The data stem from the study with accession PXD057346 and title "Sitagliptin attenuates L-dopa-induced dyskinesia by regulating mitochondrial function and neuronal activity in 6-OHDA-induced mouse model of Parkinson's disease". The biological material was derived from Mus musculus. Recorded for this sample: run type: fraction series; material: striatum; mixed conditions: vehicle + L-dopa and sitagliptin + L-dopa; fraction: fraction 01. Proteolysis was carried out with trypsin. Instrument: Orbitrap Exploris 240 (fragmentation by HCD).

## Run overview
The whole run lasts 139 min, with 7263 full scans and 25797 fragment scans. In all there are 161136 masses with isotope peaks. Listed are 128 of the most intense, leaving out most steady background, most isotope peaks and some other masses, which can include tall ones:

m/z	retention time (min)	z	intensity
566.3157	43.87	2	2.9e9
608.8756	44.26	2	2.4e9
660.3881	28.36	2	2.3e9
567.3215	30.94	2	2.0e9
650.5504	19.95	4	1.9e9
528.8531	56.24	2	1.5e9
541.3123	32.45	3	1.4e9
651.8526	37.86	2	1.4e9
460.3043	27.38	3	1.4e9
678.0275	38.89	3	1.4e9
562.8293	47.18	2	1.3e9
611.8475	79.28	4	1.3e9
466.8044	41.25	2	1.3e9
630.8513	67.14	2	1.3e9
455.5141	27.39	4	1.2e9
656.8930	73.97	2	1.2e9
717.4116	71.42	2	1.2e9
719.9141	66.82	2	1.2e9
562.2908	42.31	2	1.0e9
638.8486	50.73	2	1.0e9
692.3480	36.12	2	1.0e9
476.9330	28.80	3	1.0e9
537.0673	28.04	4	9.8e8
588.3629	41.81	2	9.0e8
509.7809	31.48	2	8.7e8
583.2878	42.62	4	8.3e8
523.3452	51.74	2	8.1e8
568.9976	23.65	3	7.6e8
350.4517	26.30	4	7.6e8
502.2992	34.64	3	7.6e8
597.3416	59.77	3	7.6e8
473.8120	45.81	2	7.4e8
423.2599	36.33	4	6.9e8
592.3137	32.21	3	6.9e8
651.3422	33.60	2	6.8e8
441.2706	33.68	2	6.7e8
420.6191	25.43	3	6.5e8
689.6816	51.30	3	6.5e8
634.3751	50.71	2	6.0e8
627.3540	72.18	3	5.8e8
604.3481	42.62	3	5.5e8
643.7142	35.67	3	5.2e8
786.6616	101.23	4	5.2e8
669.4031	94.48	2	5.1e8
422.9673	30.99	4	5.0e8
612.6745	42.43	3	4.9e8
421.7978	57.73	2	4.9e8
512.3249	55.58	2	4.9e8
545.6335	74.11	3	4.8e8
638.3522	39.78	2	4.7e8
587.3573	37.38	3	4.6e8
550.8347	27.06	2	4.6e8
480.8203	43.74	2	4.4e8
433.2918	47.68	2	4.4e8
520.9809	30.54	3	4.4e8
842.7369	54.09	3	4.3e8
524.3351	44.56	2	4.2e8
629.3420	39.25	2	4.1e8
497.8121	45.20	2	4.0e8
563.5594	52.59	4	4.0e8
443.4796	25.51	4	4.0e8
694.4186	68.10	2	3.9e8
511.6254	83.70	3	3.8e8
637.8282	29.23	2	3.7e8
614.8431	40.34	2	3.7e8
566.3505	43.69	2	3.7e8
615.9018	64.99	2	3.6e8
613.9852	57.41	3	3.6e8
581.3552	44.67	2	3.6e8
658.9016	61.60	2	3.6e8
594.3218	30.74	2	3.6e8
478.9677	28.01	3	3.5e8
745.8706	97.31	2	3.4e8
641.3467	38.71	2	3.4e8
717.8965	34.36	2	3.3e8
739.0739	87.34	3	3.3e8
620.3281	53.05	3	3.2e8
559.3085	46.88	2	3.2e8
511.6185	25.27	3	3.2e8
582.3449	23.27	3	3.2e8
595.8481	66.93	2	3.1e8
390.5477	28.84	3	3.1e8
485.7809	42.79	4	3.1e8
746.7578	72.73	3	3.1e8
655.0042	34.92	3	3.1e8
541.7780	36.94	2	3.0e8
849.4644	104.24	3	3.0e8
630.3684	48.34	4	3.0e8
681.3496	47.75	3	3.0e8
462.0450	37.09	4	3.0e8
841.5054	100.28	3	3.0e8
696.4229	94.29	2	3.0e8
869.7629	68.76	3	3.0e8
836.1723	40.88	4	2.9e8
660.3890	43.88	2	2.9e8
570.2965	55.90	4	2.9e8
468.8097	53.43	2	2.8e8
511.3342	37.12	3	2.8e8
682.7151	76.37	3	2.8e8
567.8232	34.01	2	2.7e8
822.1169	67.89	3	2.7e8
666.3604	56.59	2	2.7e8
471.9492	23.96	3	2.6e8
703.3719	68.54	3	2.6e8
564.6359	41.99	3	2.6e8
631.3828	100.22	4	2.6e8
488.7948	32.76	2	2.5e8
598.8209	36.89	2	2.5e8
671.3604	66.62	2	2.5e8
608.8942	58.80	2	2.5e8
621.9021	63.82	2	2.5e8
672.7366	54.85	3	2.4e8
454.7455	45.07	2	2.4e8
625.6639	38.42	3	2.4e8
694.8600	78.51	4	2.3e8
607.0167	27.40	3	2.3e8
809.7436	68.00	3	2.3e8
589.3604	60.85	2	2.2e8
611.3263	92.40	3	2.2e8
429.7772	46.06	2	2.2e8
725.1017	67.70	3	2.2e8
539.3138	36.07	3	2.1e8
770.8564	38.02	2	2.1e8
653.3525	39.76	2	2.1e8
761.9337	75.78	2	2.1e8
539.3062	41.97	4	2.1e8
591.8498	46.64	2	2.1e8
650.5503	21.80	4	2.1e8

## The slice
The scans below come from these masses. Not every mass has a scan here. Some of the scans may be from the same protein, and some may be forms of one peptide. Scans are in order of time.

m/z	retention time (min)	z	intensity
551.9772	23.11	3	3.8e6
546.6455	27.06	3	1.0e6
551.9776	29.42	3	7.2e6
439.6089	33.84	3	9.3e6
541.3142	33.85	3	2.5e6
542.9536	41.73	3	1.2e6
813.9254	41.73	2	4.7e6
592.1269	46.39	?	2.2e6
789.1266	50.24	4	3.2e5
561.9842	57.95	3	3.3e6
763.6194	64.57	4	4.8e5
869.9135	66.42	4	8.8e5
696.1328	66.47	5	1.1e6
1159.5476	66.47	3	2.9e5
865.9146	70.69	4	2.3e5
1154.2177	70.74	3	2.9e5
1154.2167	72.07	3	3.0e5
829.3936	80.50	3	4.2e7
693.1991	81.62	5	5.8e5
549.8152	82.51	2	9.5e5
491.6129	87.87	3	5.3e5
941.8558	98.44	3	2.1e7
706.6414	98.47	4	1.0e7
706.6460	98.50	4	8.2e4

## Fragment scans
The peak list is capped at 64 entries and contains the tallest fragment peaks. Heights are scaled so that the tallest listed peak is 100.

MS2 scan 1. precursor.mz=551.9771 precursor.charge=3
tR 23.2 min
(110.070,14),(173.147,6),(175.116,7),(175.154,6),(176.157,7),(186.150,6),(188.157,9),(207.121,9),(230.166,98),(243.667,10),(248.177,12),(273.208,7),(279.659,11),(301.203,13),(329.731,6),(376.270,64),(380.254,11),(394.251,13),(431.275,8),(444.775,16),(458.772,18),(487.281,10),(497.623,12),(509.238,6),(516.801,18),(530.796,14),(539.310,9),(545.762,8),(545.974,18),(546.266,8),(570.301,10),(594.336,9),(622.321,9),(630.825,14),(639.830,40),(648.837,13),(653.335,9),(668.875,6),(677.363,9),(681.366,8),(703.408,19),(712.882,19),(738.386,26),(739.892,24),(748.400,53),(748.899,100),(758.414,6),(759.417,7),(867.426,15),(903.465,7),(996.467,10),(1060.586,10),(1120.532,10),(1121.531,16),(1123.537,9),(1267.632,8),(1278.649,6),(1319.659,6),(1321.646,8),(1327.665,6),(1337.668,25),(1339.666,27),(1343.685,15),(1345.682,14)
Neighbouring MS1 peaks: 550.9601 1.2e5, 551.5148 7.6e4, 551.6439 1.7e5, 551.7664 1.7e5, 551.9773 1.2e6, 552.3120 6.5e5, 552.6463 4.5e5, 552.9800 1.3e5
Hits:
#1 [TMT6plex]-AK[TMT6plex]EEGSW[Dioxidation]K[TMT6plex]	0.90
Peak identities: y1 = 376.270 | y2 = 594.336 | y3 = 681.366 | y4 = 738.386 | y5 = 867.426 | y6 = 996.467 | y7^2 = 677.363 | b1 = 301.203 | b2^2 = 329.731 | b3^2 = 394.251 | b4^2 = 458.772 | b5^2 = 487.281 | b6 = 1060.586 | b6^2 = 530.796 | b7 = 1278.649 | b7^2 = 639.830 | b7-H2O^2 = 630.825 | a1 = 273.208 | precursor-H2O^3 = 545.974 | whole tag = 230.166

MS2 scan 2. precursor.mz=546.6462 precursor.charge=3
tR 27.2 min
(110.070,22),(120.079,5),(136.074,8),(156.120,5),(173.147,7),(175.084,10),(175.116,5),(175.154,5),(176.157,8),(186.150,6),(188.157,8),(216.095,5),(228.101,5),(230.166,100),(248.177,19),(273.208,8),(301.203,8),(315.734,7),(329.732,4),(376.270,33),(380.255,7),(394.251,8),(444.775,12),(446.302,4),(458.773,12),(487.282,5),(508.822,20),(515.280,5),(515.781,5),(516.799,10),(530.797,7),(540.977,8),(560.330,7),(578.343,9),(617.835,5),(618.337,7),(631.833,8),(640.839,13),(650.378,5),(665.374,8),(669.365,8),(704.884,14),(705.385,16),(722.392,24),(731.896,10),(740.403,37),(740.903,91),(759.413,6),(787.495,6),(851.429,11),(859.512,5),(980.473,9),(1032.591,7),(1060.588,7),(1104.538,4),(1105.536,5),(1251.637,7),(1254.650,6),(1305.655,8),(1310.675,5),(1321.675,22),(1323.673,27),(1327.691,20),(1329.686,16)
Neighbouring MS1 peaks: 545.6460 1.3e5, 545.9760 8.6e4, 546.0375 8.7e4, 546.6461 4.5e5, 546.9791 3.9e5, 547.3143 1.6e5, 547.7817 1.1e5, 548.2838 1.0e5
Relative to scan 1, this peptide measures about 15.99 Da lighter. The peaks in common include that scan's b1, b2^2, b3^2, b4^2, b5^2, b6, b6^2 and y1. Moved by the same mass, divided by the ion's charge: scan 1's b7^2 to 631.833, y2 to 578.343, y3 to 665.374, y4 to 722.392, y5 to 851.429.
Hits:
#1 [TMT6plex]-AK[TMT6plex]EEGSW[Oxidation]K[TMT6plex]	0.90
Peak identities: y1 = 376.270 | y2 = 578.343 | y3 = 665.374 | y4 = 722.392 | y5 = 851.429 | y6 = 980.473 | y7^2 = 669.365 | b1 = 301.203 | b2^2 = 329.732 | b3 = 787.495 | b3^2 = 394.251 | b4^2 = 458.773 | b5^2 = 487.282 | b6 = 1060.588 | b6^2 = 530.797 | b7^2 = 631.833 | y2-H2O = 560.330 | a1 = 273.208 | a6 = 1032.591 | whole tag = 230.166

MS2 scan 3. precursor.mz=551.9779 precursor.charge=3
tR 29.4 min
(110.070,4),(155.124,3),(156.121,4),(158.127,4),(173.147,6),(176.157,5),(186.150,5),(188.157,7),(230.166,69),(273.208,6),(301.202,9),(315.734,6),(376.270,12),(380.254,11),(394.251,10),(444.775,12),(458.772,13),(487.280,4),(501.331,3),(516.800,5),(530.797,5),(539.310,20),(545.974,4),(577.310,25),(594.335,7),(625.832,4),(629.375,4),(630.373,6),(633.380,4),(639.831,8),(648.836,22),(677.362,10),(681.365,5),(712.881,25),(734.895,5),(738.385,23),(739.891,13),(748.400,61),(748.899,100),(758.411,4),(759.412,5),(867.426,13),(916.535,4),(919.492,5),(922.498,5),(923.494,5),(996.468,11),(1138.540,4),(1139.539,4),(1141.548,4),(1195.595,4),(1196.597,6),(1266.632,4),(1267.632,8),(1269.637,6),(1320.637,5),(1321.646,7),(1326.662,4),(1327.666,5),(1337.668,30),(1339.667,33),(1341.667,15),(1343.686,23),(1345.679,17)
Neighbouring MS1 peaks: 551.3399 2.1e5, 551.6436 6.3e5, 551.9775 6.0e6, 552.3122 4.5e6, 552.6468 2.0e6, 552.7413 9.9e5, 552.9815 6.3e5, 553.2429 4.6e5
Same precursor as scan 1, but 6 min later. Shared peaks include scan 1's b7^2, y1, y2, y3, y4, y5, y6 and y7^2.
Hits:
#1 [TMT6plex]-AK[TMT6plex]EEGSW[Dioxidation]K[TMT6plex]	0.90
Peak identities: y1 = 376.270 | y2 = 594.335 | y3 = 681.365 | y4 = 738.385 | y5 = 867.426 | y6 = 996.468 | y7^2 = 677.362 | b1 = 301.202 | b3^2 = 394.251 | b4 = 916.535 | b4^2 = 458.772 | b5^2 = 487.280 | b6^2 = 530.797 | b7^2 = 639.831 | y2-NH3 = 577.310 | a1 = 273.208 | precursor-H2O^3 = 545.974 | whole tag = 230.166

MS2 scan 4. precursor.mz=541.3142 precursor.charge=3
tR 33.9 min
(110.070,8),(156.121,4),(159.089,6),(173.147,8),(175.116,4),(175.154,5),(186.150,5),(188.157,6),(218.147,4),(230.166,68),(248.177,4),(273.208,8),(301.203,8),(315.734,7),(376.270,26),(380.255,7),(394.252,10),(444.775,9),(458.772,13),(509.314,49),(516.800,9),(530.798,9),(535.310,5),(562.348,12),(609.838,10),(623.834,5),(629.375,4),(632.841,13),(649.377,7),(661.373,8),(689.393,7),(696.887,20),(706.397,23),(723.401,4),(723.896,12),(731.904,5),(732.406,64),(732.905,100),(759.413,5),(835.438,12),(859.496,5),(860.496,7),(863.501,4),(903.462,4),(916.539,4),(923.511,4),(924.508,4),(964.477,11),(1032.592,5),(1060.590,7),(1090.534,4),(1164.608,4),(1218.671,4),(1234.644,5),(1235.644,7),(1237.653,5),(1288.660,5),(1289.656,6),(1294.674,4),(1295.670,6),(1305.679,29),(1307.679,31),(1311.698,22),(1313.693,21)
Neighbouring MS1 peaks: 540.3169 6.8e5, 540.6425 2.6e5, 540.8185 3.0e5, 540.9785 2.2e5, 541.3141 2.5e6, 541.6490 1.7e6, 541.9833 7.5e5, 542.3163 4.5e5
Against scan 2, the neutral mass is about 16.00 Da lighter. Shared peaks include scan 2's b1, b3^2, b4^2, b6, b6^2 and y1. Shifted by that mass, divided by the ion's charge: that scan's b7^2 to 623.834, y2 to 562.348, y3 to 649.377, y4 to 706.397, y5 to 835.438.
Hits:
#1 [TMT6plex]-AK[TMT6plex]EEGSWK[TMT6plex]	0.99
Peak identities: y1 = 376.270 | y2 = 562.348 | y3 = 649.377 | y4 = 706.397 | y5 = 835.438 | y6 = 964.477 | y7^2 = 661.373 | b1 = 301.203 | b3^2 = 394.252 | b4 = 916.539 | b4^2 = 458.772 | b6 = 1060.590 | b6^2 = 530.798 | b7^2 = 623.834 | a1 = 273.208 | a6 = 1032.592 | precursor-H2O^3 = 535.310 | Imm-W = 159.089 | whole tag = 230.166

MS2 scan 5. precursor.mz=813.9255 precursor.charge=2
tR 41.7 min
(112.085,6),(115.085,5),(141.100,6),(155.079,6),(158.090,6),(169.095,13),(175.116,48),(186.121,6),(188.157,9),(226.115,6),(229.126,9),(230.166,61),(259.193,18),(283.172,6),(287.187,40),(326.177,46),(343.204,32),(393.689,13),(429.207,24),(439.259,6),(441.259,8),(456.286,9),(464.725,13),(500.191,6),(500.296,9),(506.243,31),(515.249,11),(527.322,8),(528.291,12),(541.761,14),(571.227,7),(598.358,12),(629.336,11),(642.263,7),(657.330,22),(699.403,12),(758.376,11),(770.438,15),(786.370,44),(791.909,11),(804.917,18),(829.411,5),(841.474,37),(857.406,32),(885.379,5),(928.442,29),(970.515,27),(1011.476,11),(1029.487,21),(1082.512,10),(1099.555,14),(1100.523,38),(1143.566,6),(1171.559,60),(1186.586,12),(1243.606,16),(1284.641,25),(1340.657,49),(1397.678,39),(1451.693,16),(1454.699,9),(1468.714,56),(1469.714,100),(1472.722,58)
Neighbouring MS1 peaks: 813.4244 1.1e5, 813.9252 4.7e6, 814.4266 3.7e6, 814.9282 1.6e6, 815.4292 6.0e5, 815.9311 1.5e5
Hits:
#1 [TMT6plex]-GPGSEEAATAALPAR	0.99
Peak identities: y1 = 175.116 | y3 = 343.204 | y4 = 456.286 | y5 = 527.322 | y6 = 598.358 | y7 = 699.403 | y8 = 770.438 | y9 = 841.474 | y10 = 970.515 | y11 = 1099.555 | y12 = 1186.586 | y13 = 1243.606 | y14 = 1340.657 | b1 = 287.187 | b3 = 441.259 | b4 = 528.291 | b5 = 657.330 | b6 = 786.370 | b7 = 857.406 | b8 = 928.442 | b9 = 1029.487 | b10 = 1100.523 | b11 = 1171.559 | b12 = 1284.641 | y1-NH3 = 158.090 | y2-NH3 = 229.126 | y3-NH3 = 326.177 | y4-NH3 = 439.259 | b9-H2O = 1011.476 | b10-H2O = 1082.512 | a1 = 259.193 | a4 = 500.296 | a5 = 629.336 | a6 = 758.376 | a7 = 829.411 | a11 = 1143.566 | precursor-H2O^2 = 804.917 | int PA-CO = 141.100 | int PG = 155.079 | int PA = 169.095 | int PGSEE = 500.191 | int PGSEEA = 571.227 | Imm-R-NH3 = 112.085 | whole tag = 230.166

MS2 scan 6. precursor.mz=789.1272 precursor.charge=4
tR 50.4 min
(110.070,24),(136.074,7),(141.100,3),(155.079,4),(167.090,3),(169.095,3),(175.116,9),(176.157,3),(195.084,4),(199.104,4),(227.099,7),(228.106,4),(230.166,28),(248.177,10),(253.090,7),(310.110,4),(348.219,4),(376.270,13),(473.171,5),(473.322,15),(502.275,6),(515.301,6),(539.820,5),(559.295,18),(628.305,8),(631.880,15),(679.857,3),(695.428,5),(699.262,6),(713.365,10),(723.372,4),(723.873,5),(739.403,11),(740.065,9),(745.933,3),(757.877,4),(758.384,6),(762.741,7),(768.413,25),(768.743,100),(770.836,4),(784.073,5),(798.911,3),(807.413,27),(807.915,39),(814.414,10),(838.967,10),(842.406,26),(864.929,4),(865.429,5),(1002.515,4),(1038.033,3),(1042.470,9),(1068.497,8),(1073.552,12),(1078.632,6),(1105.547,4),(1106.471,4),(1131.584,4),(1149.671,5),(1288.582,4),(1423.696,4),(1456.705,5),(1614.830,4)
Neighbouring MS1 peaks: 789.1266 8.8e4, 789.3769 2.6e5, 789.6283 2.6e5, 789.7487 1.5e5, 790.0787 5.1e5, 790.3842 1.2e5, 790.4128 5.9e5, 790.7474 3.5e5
Hits:
#1 [TMT6plex]-GGSAGPGEPEYGHDPASGGIFSSDYK[TMT6plex]R	0.99
Peak identities: y1 = 175.116 | y3 = 695.428 | y3^2 = 348.219 | y7 = 1131.584 | y10^2 = 679.857 | y11^2 = 723.372 | y13^2 = 807.413 | y14^2 = 864.929 | b4 = 502.275 | b5 = 559.295 | b7 = 713.365 | b8 = 842.406 | b10 = 1068.497 | b12 = 1288.582 | b14^2 = 770.836 | a8 = 814.414 | int GHD = 310.110 | int YGHD = 473.171 | int PEYGHD = 699.262 | Imm-H = 110.070 | Imm-Y = 136.074 | whole tag = 230.166 | y11^2 13C = 723.873 | y13^2 13C = 807.915 | y14^2 13C = 865.429

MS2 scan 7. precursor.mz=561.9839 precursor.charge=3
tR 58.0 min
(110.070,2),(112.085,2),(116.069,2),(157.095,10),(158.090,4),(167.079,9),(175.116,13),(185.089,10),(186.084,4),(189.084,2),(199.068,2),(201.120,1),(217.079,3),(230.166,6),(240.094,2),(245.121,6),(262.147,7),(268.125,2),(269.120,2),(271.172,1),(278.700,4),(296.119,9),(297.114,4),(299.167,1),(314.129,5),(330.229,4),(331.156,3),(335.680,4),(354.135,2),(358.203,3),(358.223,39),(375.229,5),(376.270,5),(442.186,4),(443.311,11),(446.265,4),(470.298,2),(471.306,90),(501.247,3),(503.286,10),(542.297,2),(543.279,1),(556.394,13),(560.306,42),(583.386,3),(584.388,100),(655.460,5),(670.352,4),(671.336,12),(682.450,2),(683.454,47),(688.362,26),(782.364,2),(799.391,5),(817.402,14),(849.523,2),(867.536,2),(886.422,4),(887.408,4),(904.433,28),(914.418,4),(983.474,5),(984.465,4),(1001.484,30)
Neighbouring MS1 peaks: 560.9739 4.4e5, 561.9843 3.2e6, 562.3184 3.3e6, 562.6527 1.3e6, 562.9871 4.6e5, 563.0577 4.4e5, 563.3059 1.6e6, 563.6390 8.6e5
Hits:
#1 [TMT6plex]-QLIVPSEQGGALSR	0.99
Peak identities: y1 = 175.116 | y2 = 262.147 | y3 = 375.229 | y4 = 446.265 | y5 = 503.286 | y6 = 560.306 | y7 = 688.362 | y8 = 817.402 | y9 = 904.433 | y10 = 1001.484 | y10^2 = 501.247 | b1 = 358.223 | b2 = 471.306 | b3 = 584.388 | b4 = 683.454 | b6 = 867.536 | y1-NH3 = 158.090 | y2-NH3 = 245.121 | y3-NH3 = 358.203 | y6-H2O = 542.297 | y6-NH3 = 543.279 | y7-H2O = 670.352 | y7-NH3 = 671.336 | y7-H2O^2 = 335.680 | y8-H2O = 799.391 | y9-H2O = 886.422 | y9-NH3 = 887.408 | y10-H2O = 983.474 | y10-NH3 = 984.465 | b6-H2O = 849.523 | a1 = 330.229 | a2 = 443.311 | a3 = 556.394 | a4 = 655.460 | int PS-CO = 157.095 | int PS-H2O = 167.079 | int PS = 185.089 | int QG = 186.084 | int SE-CO = 189.084 | int SE-H2O = 199.068 | int LS = 201.120 | int SE = 217.079 | int PSE-H2O = 296.119 | int GGAL = 299.167 | int PSE = 314.129 | int PSEQ = 442.186 | Imm-R-NH3 = 112.085 | whole tag = 230.166

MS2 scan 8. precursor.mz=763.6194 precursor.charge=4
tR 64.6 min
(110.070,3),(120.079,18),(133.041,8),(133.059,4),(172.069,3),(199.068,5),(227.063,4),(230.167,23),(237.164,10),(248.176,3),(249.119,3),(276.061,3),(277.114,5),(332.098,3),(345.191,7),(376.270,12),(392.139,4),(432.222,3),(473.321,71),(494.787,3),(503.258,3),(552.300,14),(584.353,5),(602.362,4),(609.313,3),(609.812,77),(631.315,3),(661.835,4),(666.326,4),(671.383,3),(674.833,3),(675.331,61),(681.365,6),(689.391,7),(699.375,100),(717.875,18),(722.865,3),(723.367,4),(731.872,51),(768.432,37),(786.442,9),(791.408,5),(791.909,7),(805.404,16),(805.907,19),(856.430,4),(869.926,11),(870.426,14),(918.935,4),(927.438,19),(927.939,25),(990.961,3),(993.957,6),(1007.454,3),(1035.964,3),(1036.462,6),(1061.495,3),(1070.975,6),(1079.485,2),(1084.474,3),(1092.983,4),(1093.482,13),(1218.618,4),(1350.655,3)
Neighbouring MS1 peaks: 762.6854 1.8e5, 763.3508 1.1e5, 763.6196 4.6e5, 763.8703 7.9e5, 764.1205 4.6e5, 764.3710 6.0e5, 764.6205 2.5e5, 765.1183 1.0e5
Hits: unassigned

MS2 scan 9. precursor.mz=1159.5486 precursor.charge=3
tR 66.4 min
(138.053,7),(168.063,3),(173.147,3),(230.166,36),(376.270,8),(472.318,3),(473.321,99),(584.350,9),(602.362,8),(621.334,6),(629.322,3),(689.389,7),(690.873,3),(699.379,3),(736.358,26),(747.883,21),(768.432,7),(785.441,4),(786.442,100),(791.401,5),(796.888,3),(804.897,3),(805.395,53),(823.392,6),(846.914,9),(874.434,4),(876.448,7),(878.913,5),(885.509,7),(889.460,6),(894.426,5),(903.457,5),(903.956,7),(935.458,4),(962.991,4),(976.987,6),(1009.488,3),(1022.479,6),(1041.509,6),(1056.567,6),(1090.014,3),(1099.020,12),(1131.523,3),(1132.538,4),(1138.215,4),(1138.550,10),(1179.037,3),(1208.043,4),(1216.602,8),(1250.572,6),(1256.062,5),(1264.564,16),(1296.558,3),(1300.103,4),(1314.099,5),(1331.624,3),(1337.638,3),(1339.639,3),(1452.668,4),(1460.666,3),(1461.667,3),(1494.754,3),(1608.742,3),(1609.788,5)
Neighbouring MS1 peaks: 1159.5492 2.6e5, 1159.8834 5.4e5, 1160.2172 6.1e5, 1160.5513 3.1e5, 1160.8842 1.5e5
Hits:
#1 [TMT6plex]-YK[Succinyl]DSAQK[TMT6plex]DDM[Oxidation]IFEDC[Carbamidomethyl]GNVPSEPK[TMT6plex]	0.90
Peak identities: y1 = 376.270 | y2 = 473.321 | y3 = 602.362 | y4 = 689.389 | y5 = 786.442 | y6 = 885.509 | y8 = 1056.567 | y9 = 1216.602 | y10 = 1331.624 | y11 = 1460.666 | b2 = 621.334 | b3 = 736.358 | b4 = 823.392 | b5 = 894.426 | b6 = 1022.479 | b8 = 1494.754 | b8^2 = 747.883 | b9 = 1609.788 | b9^2 = 805.395 | b10^2 = 878.913 | b11^2 = 935.458 | b17^2 = 1296.558 | y3-H2O = 584.350 | y5-H2O = 768.432 | b9-NH3^2 = 796.888 | precursor-CH4SO^3 = 1138.215 | whole tag = 230.166 | precursor-CH4SO^3 13C = 1138.550 | y11 13C = 1461.667

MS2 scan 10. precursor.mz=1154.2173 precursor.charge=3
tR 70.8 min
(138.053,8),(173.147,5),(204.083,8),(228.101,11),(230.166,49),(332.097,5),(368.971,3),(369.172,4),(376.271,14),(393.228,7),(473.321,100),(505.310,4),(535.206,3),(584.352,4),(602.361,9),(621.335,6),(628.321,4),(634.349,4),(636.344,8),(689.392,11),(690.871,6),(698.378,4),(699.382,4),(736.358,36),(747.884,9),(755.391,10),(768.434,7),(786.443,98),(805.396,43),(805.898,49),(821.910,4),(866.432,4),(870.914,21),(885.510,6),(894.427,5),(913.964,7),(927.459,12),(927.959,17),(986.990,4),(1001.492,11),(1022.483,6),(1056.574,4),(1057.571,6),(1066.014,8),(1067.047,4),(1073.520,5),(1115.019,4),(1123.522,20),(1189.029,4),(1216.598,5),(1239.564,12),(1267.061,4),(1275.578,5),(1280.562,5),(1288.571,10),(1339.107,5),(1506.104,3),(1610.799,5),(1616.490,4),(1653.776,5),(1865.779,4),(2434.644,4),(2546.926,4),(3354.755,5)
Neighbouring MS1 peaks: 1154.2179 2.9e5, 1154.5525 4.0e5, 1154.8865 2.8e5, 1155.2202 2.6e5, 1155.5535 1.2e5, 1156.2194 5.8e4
Relative to scan 9, the neutral mass is about 15.99 Da lighter. The peaks in common include that scan's y1, y2, y3, y4, y5, y6, y8 and y9. Shifted by that mass, divided by the ion's charge: that scan's b10^2 to 870.914, b11^2 to 927.459, b17^2 to 1288.571.
Hits:
#1 [TMT6plex]-YK[Succinyl]DSAQK[TMT6plex]DDMIFEDC[Carbamidomethyl]GNVPSEPK[TMT6plex]	0.90
Peak identities: y1 = 376.271 | y2 = 473.321 | y3 = 602.361 | y4 = 689.392 | y5 = 786.443 | y6 = 885.510 | y8 = 1056.574 | y9 = 1216.598 | b1 = 393.228 | b2 = 621.335 | b3 = 736.358 | b5 = 894.427 | b6 = 1022.483 | b8^2 = 747.884 | b9^2 = 805.396 | b10^2 = 870.914 | b11^2 = 927.459 | b17^2 = 1288.571 | y3-H2O = 584.352 | y5-H2O = 768.434 | a5 = 866.432 | int C[Carbamidomethyl]GN = 332.097 | whole tag = 230.166 | b9^2 13C = 805.898 | b11^2 13C = 927.959

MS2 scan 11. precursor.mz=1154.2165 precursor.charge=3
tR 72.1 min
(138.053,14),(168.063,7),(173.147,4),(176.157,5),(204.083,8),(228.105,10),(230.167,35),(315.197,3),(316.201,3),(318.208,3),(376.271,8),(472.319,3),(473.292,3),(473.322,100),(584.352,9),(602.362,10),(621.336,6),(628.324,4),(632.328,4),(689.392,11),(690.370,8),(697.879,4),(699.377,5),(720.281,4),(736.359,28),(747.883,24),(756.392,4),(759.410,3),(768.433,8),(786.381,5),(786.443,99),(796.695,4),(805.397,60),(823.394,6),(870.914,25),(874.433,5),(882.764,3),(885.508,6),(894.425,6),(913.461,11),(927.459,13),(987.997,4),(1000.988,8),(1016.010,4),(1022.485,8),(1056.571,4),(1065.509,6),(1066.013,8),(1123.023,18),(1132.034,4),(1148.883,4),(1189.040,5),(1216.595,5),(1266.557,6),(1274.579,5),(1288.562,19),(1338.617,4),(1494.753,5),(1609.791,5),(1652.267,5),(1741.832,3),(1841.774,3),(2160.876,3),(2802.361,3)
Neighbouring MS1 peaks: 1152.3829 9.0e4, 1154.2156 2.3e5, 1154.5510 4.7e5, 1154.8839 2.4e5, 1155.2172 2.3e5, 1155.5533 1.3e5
Same precursor as scan 10. The peaks in common include that scan's y1, y2, y3, y4, y5, y6, y8 and y9.
Hits:
#1 [TMT6plex]-YK[Succinyl]DSAQK[TMT6plex]DDMIFEDC[Carbamidomethyl]GNVPSEPK[TMT6plex]	0.90
Peak identities: y1 = 376.271 | y2 = 473.322 | y3 = 602.362 | y4 = 689.392 | y5 = 786.443 | y6 = 885.508 | y8 = 1056.571 | y9 = 1216.595 | b2 = 621.336 | b3 = 736.359 | b4 = 823.394 | b5 = 894.425 | b6 = 1022.485 | b7^2 = 690.370 | b8 = 1494.753 | b8^2 = 747.883 | b9 = 1609.791 | b9^2 = 805.397 | b10^2 = 870.914 | b11^2 = 927.459 | b12^2 = 1000.988 | b13^2 = 1065.509 | b14^2 = 1123.023 | b17^2 = 1288.562 | y3-H2O = 584.352 | y5-H2O = 768.433 | whole tag = 230.167 | b13^2 13C = 1066.013

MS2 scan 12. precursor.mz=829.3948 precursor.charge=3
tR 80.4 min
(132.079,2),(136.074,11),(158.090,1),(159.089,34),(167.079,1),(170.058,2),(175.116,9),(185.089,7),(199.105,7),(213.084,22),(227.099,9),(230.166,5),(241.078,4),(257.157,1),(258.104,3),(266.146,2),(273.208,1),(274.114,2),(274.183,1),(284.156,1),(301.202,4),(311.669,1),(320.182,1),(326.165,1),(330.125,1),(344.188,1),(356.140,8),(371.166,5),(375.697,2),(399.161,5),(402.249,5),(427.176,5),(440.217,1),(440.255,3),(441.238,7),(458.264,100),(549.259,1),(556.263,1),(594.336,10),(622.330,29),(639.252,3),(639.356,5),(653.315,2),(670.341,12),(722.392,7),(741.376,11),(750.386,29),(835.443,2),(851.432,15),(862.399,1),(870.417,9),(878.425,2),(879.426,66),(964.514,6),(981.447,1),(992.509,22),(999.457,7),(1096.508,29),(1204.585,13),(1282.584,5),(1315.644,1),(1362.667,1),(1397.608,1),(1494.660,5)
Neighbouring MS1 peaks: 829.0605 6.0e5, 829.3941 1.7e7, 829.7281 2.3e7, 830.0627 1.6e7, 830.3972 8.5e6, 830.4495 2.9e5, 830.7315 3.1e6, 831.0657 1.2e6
Hits:
#1 [TMT6plex]-ATGYQELPDWPEEAPDPSVR	0.99
Peak identities: y1 = 175.116 | y2 = 274.183 | y4 = 458.264 | y6 = 670.341 | y7 = 741.376 | y8 = 870.417 | y9 = 999.457 | y10 = 1096.508 | y11 = 1282.584 | y12 = 1397.608 | y13 = 1494.660 | b1 = 301.202 | b2 = 402.249 | b4 = 622.330 | b5 = 750.386 | b6 = 879.426 | b7 = 992.509 | b9 = 1204.585 | y1-NH3 = 158.090 | y2-NH3 = 257.157 | y3-NH3 = 344.188 | y4-H2O = 440.255 | y4-NH3 = 441.238 | y5-NH3 = 556.263 | y6-NH3 = 653.315 | y9-H2O = 981.447 | b6-NH3 = 862.399 | a1 = 273.208 | a4 = 594.336 | a5 = 722.392 | a6 = 851.432 | a7 = 964.514 | int PS-H2O = 167.079 | int PS = 185.089 | int PE-CO = 199.105 | int PD = 213.084 | int PE = 227.099 | int QE = 258.104 | int PSV-H2O = 266.146 | int PSV = 284.156 | int LPD = 326.165 | int EEA = 330.125 | int PEE = 356.140 | int PDW = 399.161 | int PEEA = 427.176 | int PEEAPD = 639.252 | Imm-Y = 136.074 | Imm-W = 159.089 | whole tag = 230.166

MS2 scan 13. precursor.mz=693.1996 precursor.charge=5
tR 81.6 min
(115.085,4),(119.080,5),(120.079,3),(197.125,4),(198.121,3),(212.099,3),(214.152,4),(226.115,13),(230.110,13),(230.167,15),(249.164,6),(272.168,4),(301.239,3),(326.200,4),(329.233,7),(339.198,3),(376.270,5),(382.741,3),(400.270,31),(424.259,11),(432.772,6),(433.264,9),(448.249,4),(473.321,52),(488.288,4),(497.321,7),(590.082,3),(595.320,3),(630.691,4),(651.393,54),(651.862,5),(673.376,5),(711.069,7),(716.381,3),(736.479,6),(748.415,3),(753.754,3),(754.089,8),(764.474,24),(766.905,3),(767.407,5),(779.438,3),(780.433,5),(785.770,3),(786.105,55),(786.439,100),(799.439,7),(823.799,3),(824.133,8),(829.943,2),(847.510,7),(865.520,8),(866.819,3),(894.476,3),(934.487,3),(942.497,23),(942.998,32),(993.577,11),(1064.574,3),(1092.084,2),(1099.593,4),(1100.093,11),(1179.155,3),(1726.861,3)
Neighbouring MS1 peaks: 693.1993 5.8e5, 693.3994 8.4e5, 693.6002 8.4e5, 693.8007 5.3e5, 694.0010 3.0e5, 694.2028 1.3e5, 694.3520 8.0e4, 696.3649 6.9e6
Hits:
#1 [TMT6plex]-VAPPGLTQIPQIQK[TMT6plex]TEISFRPNDPK[TMT6plex]	0.99
Peak identities: y1 = 376.270 | y2 = 473.321 | y5 = 799.439 | y8^2 = 595.320 | y9^2 = 651.862 | y10^2 = 716.381 | y11^2 = 766.905 | y12^3 = 630.691 | y13^3 = 673.376 | y14^3 = 711.069 | y15^3 = 753.754 | y16^3 = 786.105 | y17^3 = 823.799 | b1 = 329.233 | b2 = 400.270 | b3 = 497.321 | b5 = 651.393 | b6 = 764.474 | b7 = 865.520 | b8 = 993.577 | b7-H2O = 847.510 | a1 = 301.239 | a6 = 736.479 | int PQ-CO = 198.121 | int PN = 212.099 | int PQ = 226.115 | int TQ = 230.110 | int QIP = 339.198 | Imm-F = 120.079 | whole tag = 230.167 | y11^2 13C = 767.407 | y16^3 13C = 786.439 | y17^3 13C = 824.133

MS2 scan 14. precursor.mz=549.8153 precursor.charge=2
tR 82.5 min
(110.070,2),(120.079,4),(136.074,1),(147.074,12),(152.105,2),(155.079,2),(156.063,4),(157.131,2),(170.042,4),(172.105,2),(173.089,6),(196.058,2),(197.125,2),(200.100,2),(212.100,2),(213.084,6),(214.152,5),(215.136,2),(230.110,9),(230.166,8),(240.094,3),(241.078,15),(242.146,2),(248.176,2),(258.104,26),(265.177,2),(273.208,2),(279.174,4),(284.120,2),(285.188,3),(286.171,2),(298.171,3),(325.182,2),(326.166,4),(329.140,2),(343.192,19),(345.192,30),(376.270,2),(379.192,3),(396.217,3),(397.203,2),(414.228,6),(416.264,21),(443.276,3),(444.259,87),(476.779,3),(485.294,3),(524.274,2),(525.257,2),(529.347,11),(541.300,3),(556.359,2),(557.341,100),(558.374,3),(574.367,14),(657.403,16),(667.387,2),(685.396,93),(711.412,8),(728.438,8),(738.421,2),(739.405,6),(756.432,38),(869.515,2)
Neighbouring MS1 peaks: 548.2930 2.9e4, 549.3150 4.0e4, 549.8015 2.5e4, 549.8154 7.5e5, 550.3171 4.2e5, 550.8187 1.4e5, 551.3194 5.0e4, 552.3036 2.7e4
Hits:
#1 [TMT6plex]-DVIQALT[Dehydrated]Q	0.90
Peak identities: y1 = 147.074 | y2 = 230.110 | y3 = 343.192 | y4 = 414.228 | b1 = 345.192 | b2 = 444.259 | b3 = 557.341 | b4 = 685.396 | b5 = 756.432 | b6 = 869.515 | y2-H2O = 212.100 | y2-NH3 = 213.084 | y3-H2O = 325.182 | y3-NH3 = 326.166 | y4-H2O = 396.217 | y4-NH3 = 397.203 | y5-H2O = 524.274 | y5-NH3 = 525.257 | b4-H2O = 667.387 | b5-H2O = 738.421 | b5-NH3 = 739.405 | a2 = 416.264 | a3 = 529.347 | a4 = 657.403 | a5 = 728.438 | precursor-NH3^2 = 541.300 | int QA-CO = 172.105 | int LT[Dehydrated] = 197.125 | int QA = 200.100 | int IQ-CO = 214.152 | int IQ = 242.146 | whole tag = 230.166

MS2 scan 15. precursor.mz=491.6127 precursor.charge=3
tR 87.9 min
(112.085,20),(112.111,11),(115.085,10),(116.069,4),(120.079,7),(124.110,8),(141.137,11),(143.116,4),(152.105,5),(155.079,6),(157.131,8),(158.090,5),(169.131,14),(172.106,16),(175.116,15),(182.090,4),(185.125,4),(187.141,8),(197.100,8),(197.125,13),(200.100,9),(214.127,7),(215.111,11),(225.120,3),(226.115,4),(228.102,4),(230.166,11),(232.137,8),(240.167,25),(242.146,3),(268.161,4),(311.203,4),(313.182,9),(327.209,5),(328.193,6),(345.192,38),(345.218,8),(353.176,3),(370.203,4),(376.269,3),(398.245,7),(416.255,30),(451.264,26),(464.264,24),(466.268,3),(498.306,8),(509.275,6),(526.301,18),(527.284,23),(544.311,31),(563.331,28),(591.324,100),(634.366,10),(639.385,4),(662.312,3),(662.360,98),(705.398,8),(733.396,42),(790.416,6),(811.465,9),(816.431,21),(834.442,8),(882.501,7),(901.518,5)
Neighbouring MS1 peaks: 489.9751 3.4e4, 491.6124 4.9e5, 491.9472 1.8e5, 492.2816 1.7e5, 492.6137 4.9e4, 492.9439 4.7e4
Hits: no peptide assigned

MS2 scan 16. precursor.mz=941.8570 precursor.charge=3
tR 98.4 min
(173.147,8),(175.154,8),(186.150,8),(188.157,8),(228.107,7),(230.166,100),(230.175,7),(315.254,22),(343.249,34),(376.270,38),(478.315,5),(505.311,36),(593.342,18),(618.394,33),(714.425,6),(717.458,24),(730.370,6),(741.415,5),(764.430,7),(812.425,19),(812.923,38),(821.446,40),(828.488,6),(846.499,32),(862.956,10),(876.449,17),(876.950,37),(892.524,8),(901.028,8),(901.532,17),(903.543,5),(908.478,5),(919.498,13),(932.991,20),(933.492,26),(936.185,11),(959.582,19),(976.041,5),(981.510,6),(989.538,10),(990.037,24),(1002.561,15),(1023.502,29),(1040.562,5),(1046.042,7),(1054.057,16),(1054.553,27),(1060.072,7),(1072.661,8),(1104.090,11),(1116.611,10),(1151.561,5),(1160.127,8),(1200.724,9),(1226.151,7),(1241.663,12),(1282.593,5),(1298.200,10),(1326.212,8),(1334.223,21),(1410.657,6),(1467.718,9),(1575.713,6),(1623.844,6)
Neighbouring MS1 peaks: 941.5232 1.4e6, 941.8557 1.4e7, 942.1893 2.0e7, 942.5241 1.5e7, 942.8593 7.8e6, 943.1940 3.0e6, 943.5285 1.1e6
Hits:
#1 [TMT6plex]-LYSLDSDQK[TMT6plex]DQLIEVIEK[TMT6plex]	0.99
Peak identities: y1 = 376.270 | y2 = 505.311 | y3 = 618.394 | y4 = 717.458 | y5 = 846.499 | y6 = 959.582 | y7 = 1072.661 | y8 = 1200.724 | y11^2 = 901.028 | b1 = 343.249 | b3 = 593.342 | b5 = 821.446 | b6 = 908.478 | b7 = 1023.502 | b8 = 1151.561 | b10 = 1623.844 | b10^2 = 812.425 | b11^2 = 876.449 | b12^2 = 932.991 | b13^2 = 989.538 | b14^2 = 1054.057 | b16^2 = 1160.127 | y5-H2O = 828.488 | y11-NH3^2 = 892.524 | a1 = 315.254 | a2 = 478.315 | precursor-NH3^3 = 936.185 | int K[TMT6plex]DQL = 714.425 | whole tag = 230.166 | y11^2 13C = 901.532 | b12^2 13C = 933.492 | b14^2 13C = 1054.553

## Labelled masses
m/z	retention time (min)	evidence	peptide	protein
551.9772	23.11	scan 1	[TMT6plex]-AK[TMT6plex]EEGSW[Dioxidation]K[TMT6plex]	Atp1b1
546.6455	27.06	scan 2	[TMT6plex]-AK[TMT6plex]EEGSW[Oxidation]K[TMT6plex]	Atp1b1
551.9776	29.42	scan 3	[TMT6plex]-AK[TMT6plex]EEGSW[Dioxidation]K[TMT6plex]	Atp1b1
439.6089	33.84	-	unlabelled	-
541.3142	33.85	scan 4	[TMT6plex]-AK[TMT6plex]EEGSWK[TMT6plex]	Atp1b1
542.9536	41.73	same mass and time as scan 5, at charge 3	[TMT6plex]-GPGSEEAATAALPAR	Ap3b2
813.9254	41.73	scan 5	[TMT6plex]-GPGSEEAATAALPAR	Ap3b2
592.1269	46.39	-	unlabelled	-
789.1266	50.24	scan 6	[TMT6plex]-GGSAGPGEPEYGHDPASGGIFSSDYK[TMT6plex]R	Ap3b2
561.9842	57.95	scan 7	[TMT6plex]-QLIVPSEQGGALSR	Ap3b2
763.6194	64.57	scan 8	unlabelled	-
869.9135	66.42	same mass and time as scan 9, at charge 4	[TMT6plex]-YK[Succinyl]DSAQK[TMT6plex]DDM[Oxidation]IFEDC[Carbamidomethyl]GNVPSEPK[TMT6plex]	Atp1b1
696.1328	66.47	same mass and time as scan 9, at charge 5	[TMT6plex]-YK[Succinyl]DSAQK[TMT6plex]DDM[Oxidation]IFEDC[Carbamidomethyl]GNVPSEPK[TMT6plex]	Atp1b1
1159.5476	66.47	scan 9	[TMT6plex]-YK[Succinyl]DSAQK[TMT6plex]DDM[Oxidation]IFEDC[Carbamidomethyl]GNVPSEPK[TMT6plex]	Atp1b1
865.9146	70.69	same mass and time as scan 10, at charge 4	[TMT6plex]-YK[Succinyl]DSAQK[TMT6plex]DDMIFEDC[Carbamidomethyl]GNVPSEPK[TMT6plex]	Atp1b1
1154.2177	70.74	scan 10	[TMT6plex]-YK[Succinyl]DSAQK[TMT6plex]DDMIFEDC[Carbamidomethyl]GNVPSEPK[TMT6plex]	Atp1b1
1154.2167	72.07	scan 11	[TMT6plex]-YK[Succinyl]DSAQK[TMT6plex]DDMIFEDC[Carbamidomethyl]GNVPSEPK[TMT6plex]	Atp1b1
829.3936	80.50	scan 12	[TMT6plex]-ATGYQELPDWPEEAPDPSVR	Ap3b2
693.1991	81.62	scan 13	[TMT6plex]-VAPPGLTQIPQIQK[TMT6plex]TEISFRPNDPK[TMT6plex]	Atp1b1
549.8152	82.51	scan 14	[TMT6plex]-DVIQALT[Dehydrated]Q	Ap3b2
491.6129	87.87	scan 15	unlabelled	-
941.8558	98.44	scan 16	[TMT6plex]-LYSLDSDQK[TMT6plex]DQLIEVIEK[TMT6plex]	Ap3b2
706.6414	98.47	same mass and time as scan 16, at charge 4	[TMT6plex]-LYSLDSDQK[TMT6plex]DQLIEVIEK[TMT6plex]	Ap3b2
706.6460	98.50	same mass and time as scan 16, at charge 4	[TMT6plex]-LYSLDSDQK[TMT6plex]DQLIEVIEK[TMT6plex]	Ap3b2

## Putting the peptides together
- Scans 1, 2, 3, 4, 9, 10, 11 and 13: 3 peptides of Sodium/potassium-transporting ATPase subunit beta-1 (Atp1b1, P14094). These scans cover residues 6-13, 72-96 and 112-134 of its 304 residues.
- Scans 5, 6, 7, 12, 14 and 16: 6 peptides of AP-3 complex subunit beta-2 (Ap3b2, Q9JME5). These scans cover residues 12-38, 172-189, 279-293, 584-597, 635-654 and 1075-1082 of its 1082 residues.